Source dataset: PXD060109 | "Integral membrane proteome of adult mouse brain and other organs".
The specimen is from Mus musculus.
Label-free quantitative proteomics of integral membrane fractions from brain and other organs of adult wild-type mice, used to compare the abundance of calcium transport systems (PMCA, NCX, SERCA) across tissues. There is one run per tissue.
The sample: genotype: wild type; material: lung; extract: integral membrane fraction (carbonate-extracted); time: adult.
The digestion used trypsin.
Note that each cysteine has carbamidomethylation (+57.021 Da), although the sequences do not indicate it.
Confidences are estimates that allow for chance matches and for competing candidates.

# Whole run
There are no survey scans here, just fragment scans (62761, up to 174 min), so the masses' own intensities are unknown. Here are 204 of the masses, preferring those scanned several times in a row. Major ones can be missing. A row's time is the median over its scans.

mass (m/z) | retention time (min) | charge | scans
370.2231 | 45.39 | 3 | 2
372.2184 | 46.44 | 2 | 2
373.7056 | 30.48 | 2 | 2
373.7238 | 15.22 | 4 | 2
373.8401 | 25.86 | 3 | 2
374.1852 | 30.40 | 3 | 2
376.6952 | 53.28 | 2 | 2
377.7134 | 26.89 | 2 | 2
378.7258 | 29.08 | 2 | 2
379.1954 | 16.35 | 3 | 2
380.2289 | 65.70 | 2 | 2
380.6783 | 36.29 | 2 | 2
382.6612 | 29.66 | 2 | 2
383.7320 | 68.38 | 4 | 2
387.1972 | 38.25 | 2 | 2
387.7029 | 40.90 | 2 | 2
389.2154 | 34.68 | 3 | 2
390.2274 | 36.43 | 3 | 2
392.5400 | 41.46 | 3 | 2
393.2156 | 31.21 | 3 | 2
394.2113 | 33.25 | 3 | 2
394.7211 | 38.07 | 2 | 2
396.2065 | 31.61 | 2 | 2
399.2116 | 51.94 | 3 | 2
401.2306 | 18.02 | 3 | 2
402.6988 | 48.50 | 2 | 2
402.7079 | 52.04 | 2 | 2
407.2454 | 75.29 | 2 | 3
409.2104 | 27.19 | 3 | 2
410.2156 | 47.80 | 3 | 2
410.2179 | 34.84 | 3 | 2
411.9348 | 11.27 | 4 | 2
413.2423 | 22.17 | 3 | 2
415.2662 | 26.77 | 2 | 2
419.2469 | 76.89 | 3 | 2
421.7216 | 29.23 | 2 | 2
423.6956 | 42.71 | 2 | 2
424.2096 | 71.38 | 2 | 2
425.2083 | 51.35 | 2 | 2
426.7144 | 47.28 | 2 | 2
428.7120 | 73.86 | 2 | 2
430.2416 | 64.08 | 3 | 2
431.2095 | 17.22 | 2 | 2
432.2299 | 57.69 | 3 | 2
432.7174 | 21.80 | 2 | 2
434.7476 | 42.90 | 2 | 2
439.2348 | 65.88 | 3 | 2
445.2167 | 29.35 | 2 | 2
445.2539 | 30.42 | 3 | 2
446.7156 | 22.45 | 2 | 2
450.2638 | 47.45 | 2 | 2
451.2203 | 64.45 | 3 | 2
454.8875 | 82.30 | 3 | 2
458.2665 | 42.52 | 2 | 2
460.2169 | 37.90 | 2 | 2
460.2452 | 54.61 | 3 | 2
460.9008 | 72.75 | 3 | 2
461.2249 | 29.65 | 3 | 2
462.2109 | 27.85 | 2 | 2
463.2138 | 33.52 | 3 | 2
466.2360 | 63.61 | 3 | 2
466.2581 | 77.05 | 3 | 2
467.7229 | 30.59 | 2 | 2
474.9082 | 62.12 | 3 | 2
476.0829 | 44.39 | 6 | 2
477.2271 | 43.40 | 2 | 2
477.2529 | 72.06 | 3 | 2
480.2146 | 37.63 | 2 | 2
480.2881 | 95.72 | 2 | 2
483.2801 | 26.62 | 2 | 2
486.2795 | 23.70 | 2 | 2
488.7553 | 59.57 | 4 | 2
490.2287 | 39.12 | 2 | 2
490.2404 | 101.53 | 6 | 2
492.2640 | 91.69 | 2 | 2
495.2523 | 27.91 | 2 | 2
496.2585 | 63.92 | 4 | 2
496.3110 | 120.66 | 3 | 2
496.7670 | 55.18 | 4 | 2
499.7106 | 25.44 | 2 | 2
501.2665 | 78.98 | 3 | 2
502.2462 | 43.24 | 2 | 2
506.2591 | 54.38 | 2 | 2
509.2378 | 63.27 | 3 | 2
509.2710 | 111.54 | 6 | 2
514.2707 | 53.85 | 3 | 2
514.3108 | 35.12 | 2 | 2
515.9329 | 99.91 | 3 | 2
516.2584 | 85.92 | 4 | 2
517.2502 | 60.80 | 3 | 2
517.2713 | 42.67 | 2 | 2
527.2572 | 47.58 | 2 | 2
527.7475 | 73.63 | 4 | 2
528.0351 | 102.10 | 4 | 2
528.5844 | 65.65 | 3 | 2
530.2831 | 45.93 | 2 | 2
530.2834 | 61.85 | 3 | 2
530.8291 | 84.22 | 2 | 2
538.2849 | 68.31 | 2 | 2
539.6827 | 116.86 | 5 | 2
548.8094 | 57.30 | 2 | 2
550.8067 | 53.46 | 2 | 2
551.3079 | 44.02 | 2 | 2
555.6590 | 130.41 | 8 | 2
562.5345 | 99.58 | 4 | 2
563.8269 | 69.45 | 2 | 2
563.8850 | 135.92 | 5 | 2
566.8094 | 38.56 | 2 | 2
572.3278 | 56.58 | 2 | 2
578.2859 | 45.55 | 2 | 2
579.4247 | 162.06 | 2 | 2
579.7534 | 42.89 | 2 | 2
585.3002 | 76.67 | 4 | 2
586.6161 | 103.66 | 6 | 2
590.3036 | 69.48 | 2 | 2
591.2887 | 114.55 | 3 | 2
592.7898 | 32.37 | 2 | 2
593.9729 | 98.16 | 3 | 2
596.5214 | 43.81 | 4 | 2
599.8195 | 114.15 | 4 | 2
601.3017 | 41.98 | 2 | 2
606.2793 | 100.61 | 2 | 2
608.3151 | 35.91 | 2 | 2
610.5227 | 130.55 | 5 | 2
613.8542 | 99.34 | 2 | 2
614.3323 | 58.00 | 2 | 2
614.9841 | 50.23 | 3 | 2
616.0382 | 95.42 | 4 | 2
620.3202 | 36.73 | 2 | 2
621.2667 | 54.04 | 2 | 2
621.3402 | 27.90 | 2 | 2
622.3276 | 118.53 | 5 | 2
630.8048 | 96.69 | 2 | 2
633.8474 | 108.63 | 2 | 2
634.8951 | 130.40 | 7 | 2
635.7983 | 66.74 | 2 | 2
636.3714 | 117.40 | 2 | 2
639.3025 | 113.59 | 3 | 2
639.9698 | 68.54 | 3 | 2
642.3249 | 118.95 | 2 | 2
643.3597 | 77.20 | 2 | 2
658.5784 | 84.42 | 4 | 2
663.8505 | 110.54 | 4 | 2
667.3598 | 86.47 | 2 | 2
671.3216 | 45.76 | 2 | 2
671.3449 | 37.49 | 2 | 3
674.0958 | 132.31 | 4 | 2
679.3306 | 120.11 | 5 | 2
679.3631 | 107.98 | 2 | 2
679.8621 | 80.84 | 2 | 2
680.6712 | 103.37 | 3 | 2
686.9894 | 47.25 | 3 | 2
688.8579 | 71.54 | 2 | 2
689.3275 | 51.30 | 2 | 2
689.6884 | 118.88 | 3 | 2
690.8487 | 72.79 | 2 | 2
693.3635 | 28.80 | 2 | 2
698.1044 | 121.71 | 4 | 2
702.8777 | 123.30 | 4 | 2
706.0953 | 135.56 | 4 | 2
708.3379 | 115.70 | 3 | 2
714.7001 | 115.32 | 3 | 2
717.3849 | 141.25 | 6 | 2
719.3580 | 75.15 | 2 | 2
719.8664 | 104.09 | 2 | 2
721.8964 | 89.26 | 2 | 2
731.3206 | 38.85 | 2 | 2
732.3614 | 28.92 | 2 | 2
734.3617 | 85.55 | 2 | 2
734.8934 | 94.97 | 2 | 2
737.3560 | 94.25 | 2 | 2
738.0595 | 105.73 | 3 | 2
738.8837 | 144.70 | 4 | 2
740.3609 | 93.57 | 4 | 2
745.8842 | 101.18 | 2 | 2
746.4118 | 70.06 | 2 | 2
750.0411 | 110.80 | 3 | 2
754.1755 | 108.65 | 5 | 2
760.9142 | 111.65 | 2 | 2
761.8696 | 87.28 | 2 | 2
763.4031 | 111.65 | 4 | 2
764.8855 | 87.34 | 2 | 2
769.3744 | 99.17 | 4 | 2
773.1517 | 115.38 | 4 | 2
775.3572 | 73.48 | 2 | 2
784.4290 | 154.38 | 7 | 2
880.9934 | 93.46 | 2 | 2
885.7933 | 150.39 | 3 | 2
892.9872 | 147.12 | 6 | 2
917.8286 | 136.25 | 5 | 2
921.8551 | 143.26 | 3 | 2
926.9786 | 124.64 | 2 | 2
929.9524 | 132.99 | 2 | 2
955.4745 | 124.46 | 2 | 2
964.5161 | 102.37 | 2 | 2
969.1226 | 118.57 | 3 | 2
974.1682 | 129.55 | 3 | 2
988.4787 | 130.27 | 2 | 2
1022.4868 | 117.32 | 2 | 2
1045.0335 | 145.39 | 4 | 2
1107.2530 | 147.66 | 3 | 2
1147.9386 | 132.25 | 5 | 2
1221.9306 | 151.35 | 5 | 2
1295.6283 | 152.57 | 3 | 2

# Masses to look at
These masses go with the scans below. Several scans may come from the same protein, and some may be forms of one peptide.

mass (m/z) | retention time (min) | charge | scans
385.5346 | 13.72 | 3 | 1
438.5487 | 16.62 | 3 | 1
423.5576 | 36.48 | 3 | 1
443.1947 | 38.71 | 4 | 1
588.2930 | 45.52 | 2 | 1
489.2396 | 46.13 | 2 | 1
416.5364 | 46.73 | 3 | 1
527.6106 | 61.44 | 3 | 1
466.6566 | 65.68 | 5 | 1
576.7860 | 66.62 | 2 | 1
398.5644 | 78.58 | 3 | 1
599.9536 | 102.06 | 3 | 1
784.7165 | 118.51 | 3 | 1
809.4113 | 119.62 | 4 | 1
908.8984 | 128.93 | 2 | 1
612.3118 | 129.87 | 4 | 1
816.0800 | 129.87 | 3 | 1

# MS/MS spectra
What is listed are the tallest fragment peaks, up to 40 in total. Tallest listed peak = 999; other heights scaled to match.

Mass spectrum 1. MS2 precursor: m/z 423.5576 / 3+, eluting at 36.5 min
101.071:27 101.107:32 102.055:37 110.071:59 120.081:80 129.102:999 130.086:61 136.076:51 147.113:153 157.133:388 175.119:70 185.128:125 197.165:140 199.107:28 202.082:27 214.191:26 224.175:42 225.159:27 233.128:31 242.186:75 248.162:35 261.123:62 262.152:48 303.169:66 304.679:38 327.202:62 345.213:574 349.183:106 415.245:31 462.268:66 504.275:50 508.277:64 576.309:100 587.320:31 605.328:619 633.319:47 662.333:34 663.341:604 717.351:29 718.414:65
Peak identities: {"y1 +R": 175.119, "y2 +S": 262.152, "y4 +EL": 504.275, "y5 +E": 633.319, "imm. Q": 101.071, "imm. K": 101.107, "imm. E": 102.055, "imm. H": 110.071}
Interpretation: HKQELEELSR [80%]
Probable second peptide in the scan: KIPYPTK/2 at m/z 423.76, with y1 147.113, b2 242.186, y2 248.162, y3 345.213, y4 508.277, y5 605.328, y6 718.414

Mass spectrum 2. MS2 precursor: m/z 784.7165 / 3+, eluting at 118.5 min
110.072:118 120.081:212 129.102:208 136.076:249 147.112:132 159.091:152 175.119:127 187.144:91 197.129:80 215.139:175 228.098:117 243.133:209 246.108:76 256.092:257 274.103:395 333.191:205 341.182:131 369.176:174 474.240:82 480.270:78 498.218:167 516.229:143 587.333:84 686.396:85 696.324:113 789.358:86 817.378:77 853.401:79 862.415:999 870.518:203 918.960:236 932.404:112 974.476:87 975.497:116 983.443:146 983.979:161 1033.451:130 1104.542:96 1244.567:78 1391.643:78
Peak identities: {"y1 +K": 147.112, "y2 +W": 333.191, "y8": 975.497, "y9 +E": 1104.542, "y14++": 862.415, "y15++ +I": 918.960, "b3 +DGT": 274.103, "b5 +IE": 516.229, "y1-H2O": 129.102, "y14-H2O++": 853.401, "y16-H2O++": 974.476, "b3-H2O": 256.092, "b4-H2O": 369.176, "b5-H2O": 498.218, "a3": 246.108, "int. TI-CO": 187.144, "int. TI-H2O": 197.129, "int. TI": 215.139, "int. IE": 243.133, "imm. H": 110.072, "imm. F": 120.081, "imm. W": 159.091}
Interpretation: DGTIEIPSCFKEHSSLAFWK [90%]

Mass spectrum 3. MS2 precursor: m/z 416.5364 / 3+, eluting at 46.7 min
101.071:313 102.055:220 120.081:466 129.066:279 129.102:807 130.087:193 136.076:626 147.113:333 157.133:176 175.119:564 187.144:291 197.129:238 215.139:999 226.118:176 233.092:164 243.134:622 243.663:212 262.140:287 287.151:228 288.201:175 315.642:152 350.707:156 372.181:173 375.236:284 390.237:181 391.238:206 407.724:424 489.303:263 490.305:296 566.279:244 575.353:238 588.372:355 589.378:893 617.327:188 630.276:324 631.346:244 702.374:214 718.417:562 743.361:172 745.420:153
Peak identities: {"y1 +R": 175.119, "y5": 630.276, "y5++": 315.642, "y6 +L": 743.361, "y6++": 372.181, "b2 +AG": 129.066, "y5-CH4SO": 566.279, "a2": 101.071, "imm. F": 120.081}
Interpretation: AGQFTLGNM(ox)HR [90%]

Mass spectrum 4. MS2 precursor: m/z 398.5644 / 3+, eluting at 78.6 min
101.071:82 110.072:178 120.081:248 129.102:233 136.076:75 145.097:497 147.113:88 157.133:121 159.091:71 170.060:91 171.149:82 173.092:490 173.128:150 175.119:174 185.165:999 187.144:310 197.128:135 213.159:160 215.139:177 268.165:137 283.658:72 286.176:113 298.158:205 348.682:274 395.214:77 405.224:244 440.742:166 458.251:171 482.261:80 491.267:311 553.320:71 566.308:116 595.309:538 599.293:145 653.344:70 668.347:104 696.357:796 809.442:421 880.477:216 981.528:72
Peak identities: {"y3 +RPW": 458.251, "y4 +H": 595.309, "y4++": 298.158, "y5 +T": 696.357, "y5++": 348.682, "y6 +L": 809.442, "y6++": 405.224, "y7 +A": 880.477, "y7++": 440.742, "y8 +T": 981.528, "y8++": 491.267, "b2 +VI": 213.159, "y8-H2O++": 482.261, "a2": 185.165, "int. TA-CO": 145.097, "int. TA": 173.092, "int. IT-CO": 187.144, "int. IT-H2O": 197.128, "int. IT": 215.139, "int. ITA-H2O": 268.165, "int. ITA": 286.176, "int. THR": 395.214, "imm. H": 110.072, "imm. W": 159.091}
Interpretation: VITALTHRPW [99%]

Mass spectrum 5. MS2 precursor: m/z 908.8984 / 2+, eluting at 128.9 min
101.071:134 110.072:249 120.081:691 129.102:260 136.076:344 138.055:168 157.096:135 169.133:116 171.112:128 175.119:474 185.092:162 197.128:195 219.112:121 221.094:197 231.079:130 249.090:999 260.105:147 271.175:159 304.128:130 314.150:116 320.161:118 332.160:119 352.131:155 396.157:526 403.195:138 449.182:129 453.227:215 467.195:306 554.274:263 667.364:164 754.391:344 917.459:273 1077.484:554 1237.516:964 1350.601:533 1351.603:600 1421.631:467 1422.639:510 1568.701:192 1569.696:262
Peak identities: {"y1 +R": 175.119, "y3 +FM": 453.227, "y4 +T": 554.274, "y5 +L": 667.364, "y6 +S": 754.391, "y7 +Y": 917.459, "y8 +C": 1077.484, "y9 +C": 1237.516, "y10 +L": 1350.601, "y11 +A": 1421.631, "y12 +F": 1568.701, "b2 +M(ox)T": 249.090, "b3 +F": 396.157, "b4 +A": 467.195, "b2-CH4SO": 185.092, "b2-H2O": 231.079, "b3-CH4SO": 332.160, "b4-CH4SO": 403.195, "b4-H2O": 449.182, "a2": 221.094, "int. FA": 219.112, "int. TFA": 320.161, "imm. F": 120.081, "imm. Y": 136.076, "y10 isotope": 1351.603, "y11 isotope": 1422.639, "y12 isotope": 1569.696}
Interpretation: M(ox)TFALCCYSLTFMR [99%]

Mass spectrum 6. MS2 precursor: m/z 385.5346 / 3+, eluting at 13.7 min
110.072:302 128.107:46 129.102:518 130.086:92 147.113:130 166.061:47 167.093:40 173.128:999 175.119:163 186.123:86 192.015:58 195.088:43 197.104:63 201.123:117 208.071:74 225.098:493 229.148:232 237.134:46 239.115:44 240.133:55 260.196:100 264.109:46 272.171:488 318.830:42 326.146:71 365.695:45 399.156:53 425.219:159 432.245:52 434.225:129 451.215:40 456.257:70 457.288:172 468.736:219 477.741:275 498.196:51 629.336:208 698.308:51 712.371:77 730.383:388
Peak identities: {"y1 +R": 175.119, "y2 +P": 272.171, "y4 +GK": 457.288, "y4++": 229.148, "y6 +GD": 629.336, "y7 +T": 730.383, "y7++": 365.695, "y8++ +H": 434.225, "y9++ +S": 477.741, "y9+++": 318.830, "b2 +SL": 201.123, "b7": 698.308, "y7-H2O": 712.371, "y9-H2O++": 468.736, "a2": 173.128, "int. GK": 186.123, "int. SH-CO": 197.104, "int. SH": 225.098, "int. HT": 239.115, "int. SHT": 326.146, "imm. H": 110.072}
Interpretation: SLSHTGDGKPR [99%]

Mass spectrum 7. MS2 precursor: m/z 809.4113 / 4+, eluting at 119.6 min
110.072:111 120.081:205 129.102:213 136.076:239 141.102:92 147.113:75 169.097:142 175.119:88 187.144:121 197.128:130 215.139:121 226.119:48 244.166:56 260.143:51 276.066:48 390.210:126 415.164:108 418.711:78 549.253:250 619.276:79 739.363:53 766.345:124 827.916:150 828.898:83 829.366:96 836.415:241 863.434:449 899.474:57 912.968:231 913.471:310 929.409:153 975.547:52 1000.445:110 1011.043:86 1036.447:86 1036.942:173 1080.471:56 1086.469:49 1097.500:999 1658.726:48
Peak identities: {"y1 +R": 175.119, "y3 +SQ": 390.210, "y5 +ND": 619.276, "y6 +F": 766.345, "y7 +Y": 929.409, "y8 +A": 1000.445, "y9 +P": 1097.500, "y9++": 549.253, "b2 +MK": 260.143, "b15++": 827.916, "b16++ +A": 863.434, "b17++ +V": 912.968, "y9-NH3": 1080.471, "int. PA-CO": 141.102, "int. PA": 169.097, "int. IT-CO": 187.144, "int. PV": 197.128, "int. IT": 215.139, "imm. H": 110.072, "imm. F": 120.081, "imm. Y": 136.076, "b17++ isotope": 913.471}
Interpretation: MKEIAEAYLGHPVTNAVITVPAYFNDSQR [90%]

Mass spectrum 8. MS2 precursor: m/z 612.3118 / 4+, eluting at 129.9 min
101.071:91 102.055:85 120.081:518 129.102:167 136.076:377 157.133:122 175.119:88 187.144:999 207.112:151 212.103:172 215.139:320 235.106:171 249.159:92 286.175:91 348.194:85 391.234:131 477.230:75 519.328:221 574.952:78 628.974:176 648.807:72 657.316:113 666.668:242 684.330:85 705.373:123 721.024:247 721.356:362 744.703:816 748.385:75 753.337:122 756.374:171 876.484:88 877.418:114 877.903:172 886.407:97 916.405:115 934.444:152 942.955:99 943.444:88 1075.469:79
Peak identities: {"y1 +R": 175.119, "y9++": 657.316, "y13++": 886.407, "y14++ +I": 942.955, "y14+++": 628.974, "y15+++ +I": 666.668, "y16+++ +Y": 721.024, "y17+++ +A": 744.703, "b2 +TL": 215.139, "b3 +A": 286.175, "y9-NH3++": 648.807, "y13-H2O++": 877.418, "y13-NH3++": 877.903, "y14-NH3++": 934.444, "a2": 187.144, "int. AY-CO": 207.112, "int. AY": 235.106, "int. LAY": 348.194, "imm. E": 102.055, "imm. F": 120.081, "imm. Y": 136.076, "y16+++ isotope": 721.356}
Interpretation: TLAYIITELDEREREEFYR [90%]

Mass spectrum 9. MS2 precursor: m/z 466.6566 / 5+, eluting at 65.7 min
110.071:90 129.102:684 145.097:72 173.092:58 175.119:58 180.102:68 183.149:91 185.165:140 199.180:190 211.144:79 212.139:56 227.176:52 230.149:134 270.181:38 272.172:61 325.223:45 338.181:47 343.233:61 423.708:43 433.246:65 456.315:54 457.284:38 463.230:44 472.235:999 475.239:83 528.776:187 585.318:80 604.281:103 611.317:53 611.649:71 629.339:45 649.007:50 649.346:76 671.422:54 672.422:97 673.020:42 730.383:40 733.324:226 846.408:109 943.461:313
Compared with scan 6, the neutral mass is about 1174.66 Da heavier. The peaks in common include that scan's y1, y2, y4, y6 and y7.
Peak identities: {"y1 +R": 175.119, "y2 +P": 272.172, "y4 +GK": 457.284, "y6 +GD": 629.339, "y7 +T": 730.383, "y16+++": 611.317, "y17+++ +L": 649.007, "a2": 185.165, "imm. H": 110.071, "y16+++ isotope": 611.649, "y17+++ isotope": 649.346}
Interpretation: VITALTHRPWSLSHTGDGKPR [90%]

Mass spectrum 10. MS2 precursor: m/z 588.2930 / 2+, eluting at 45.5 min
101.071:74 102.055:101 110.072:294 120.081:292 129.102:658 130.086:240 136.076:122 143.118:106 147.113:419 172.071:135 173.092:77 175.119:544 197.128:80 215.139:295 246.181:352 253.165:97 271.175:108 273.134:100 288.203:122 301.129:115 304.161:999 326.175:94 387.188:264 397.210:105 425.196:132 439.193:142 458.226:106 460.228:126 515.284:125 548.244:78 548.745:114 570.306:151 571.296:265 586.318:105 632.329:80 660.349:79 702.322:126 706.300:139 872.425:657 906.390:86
Peak identities: {"y1 +R": 175.119, "y2 +E": 304.161, "y7": 906.390, "b5": 660.349, "b7 +PD": 872.425, "b2-NH3": 253.165, "imm. E": 102.055, "imm. F": 120.081}
Interpretation: LRNEFPDER [95%]

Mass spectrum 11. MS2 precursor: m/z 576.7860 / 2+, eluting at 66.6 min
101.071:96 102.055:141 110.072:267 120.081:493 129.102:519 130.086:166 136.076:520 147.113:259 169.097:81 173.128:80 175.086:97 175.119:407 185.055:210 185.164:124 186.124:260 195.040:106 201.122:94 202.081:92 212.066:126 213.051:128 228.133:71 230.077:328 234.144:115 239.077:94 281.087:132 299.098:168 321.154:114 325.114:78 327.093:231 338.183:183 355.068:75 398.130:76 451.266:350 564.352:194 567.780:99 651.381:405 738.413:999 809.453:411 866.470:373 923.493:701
Peak identities: {"y1 +R": 175.119, "y2 +Y": 338.183, "y3 +L": 451.266, "y4 +I": 564.352, "y5 +S": 651.381, "y6 +S": 738.413, "y7 +A": 809.453, "y8 +G": 866.470, "y9 +G": 923.493, "b2 +DN": 230.077, "y2-NH3": 321.154, "b2-H2O": 212.066, "b2-NH3": 213.051, "b4-NH3": 327.093, "b5-NH3": 398.130, "a2": 202.081, "prec-H2O++": 567.780, "int. SI-CO": 173.128, "int. SI": 201.122, "imm. Y": 136.076}
Interpretation: DNGGASSILYR [99%]

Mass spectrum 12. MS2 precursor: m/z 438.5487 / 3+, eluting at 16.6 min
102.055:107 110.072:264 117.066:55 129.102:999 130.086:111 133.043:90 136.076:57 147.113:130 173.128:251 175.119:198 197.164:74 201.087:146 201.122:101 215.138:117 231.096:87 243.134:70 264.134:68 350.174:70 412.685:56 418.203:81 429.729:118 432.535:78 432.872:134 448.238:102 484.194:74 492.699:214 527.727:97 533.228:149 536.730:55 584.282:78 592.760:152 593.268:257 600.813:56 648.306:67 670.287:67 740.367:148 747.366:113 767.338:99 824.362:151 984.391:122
Peak identities: nothing assigned
Interpretation: no peptide assigned

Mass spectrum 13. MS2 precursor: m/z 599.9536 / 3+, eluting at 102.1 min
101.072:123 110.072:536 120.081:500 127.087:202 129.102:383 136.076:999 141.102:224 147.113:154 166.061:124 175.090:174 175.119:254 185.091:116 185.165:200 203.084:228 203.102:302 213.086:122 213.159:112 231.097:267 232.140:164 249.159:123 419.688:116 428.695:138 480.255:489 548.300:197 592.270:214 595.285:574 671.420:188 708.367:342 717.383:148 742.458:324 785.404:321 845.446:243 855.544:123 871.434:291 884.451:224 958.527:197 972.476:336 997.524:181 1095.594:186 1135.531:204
Peak identities: nothing assigned
Interpretation: unassigned

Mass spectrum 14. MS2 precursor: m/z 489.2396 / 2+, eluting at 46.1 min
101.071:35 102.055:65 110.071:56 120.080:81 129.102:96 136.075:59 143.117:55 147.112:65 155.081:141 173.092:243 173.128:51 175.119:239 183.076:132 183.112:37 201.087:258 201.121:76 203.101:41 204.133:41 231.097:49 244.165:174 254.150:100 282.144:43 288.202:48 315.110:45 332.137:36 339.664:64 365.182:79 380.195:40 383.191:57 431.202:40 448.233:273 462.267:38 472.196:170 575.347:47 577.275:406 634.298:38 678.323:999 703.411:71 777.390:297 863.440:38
Peak identities: {"y1 +R": 175.119, "y2 +L": 288.202, "y3 +C": 448.233, "y4 +E": 577.275, "y5 +T": 678.323, "y5++": 339.664, "y6 +V": 777.390, "b2 +EA": 201.087, "y3-NH3": 431.202, "y6-H2O++": 380.195, "b2-H2O": 183.076, "b3-H2O": 282.144, "b4-H2O": 383.191, "a1": 102.055, "a2": 173.092, "int. VT-CO": 173.128, "int. VT-H2O": 183.112, "int. VT": 201.121, "int. TE-CO": 203.101, "int. TE": 231.097}
Interpretation: EAVTECLR [99%]
Probable second peptide in the scan: ICQIVSTR/2 at m/z 488.76, with y4 462.267, y5 575.347, y6 703.411, y7 863.440

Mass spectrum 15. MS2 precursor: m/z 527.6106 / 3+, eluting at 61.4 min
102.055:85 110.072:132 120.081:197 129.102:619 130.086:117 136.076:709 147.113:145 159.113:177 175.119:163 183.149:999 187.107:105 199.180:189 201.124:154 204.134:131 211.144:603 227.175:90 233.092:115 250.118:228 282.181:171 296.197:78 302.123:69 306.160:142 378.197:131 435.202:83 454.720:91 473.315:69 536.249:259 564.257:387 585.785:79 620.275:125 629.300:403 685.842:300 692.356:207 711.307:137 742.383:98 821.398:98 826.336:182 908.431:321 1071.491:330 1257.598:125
Peak identities: nothing assigned
Interpretation: not identified

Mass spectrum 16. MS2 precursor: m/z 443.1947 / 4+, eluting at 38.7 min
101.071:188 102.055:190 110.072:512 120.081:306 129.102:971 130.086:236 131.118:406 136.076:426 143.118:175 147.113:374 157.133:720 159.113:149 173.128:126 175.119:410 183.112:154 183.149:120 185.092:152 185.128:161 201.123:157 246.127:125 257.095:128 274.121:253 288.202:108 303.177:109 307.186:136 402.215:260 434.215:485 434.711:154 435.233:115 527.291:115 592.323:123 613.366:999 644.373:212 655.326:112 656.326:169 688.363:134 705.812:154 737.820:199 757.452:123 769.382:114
Peak identities: {"y1 +K": 147.113, "y6++": 434.215, "y1-H2O": 129.102, "y1-NH3": 130.086, "imm. H": 110.072, "imm. F": 120.081, "imm. Y": 136.076}
Interpretation: NGM(ox)M(ox)HGDKIHFYCK [60%]

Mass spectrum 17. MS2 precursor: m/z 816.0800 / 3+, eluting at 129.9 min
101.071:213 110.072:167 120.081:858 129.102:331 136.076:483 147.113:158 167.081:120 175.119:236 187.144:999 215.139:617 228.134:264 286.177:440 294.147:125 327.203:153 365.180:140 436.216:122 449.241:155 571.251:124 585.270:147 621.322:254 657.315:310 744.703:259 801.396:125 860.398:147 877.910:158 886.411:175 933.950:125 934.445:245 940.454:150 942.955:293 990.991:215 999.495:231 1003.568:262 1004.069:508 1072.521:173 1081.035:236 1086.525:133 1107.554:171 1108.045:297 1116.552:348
Same neutral mass as scan 8, in a different charge state and at about the same time. Shared peaks include scan 8's b2, b3, y1, y9++, y13++, y14++ and y17+++.
Peak identities: {"y1 +R": 175.119, "y9++": 657.315, "y13++": 886.411, "y14++ +I": 942.955, "y15++ +I": 999.495, "y16++ +Y": 1081.035, "y17++ +A": 1116.552, "y17+++": 744.703, "b2 +TL": 215.139, "b3 +A": 286.177, "b4 +Y": 449.241, "y13-NH3++": 877.910, "y14-H2O++": 933.950, "y14-NH3++": 934.445, "y15-NH3++": 990.991, "y16-NH3++": 1072.521, "y17-H2O++": 1107.554, "y17-NH3++": 1108.045, "a2": 187.144, "imm. F": 120.081, "imm. Y": 136.076}
Interpretation: TLAYIITELDEREREEFYR [90%]

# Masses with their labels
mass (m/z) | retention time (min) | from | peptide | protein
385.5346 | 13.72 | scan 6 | SLSHTGDGKPR | Gde1
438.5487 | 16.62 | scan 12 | unassigned | -
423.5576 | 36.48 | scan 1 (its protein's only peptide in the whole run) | HKQELEELSR (uncertain) | Orai3, if the peptide is right (rests on one peptide)
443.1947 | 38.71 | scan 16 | NGM(ox)M(ox)HGDKIHFYCK (uncertain) | Apoh, if the peptide is right
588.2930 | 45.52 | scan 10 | LRNEFPDER | Gde1
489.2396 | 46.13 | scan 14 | EAVTECLR | Gde1
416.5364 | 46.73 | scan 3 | AGQFTLGNM(ox)HR | Lcn2
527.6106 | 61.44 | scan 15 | unassigned | -
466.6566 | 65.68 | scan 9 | VITALTHRPWSLSHTGDGKPR | Gde1
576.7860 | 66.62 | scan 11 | DNGGASSILYR | Sntb2
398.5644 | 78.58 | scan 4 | VITALTHRPW | Gde1
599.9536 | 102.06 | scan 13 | unassigned | -
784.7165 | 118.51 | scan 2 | DGTIEIPSCFKEHSSLAFWK | Apoh
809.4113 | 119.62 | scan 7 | MKEIAEAYLGHPVTNAVITVPAYFNDSQR | Hspa1a (or a close relative)
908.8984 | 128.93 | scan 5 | M(ox)TFALCCYSLTFMR | Mpc1
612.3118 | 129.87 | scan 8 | TLAYIITELDEREREEFYR | Atp6v1d
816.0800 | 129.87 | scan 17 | TLAYIITELDEREREEFYR | Atp6v1d

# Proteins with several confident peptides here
- Scans 4, 6, 9, 10 and 14: 5 peptides of Glycerophosphodiester phosphodiesterase 1 (Gde1, Q9JL56). These scans cover residues 145-153, 159-166 and 220-240 of its 331 residues.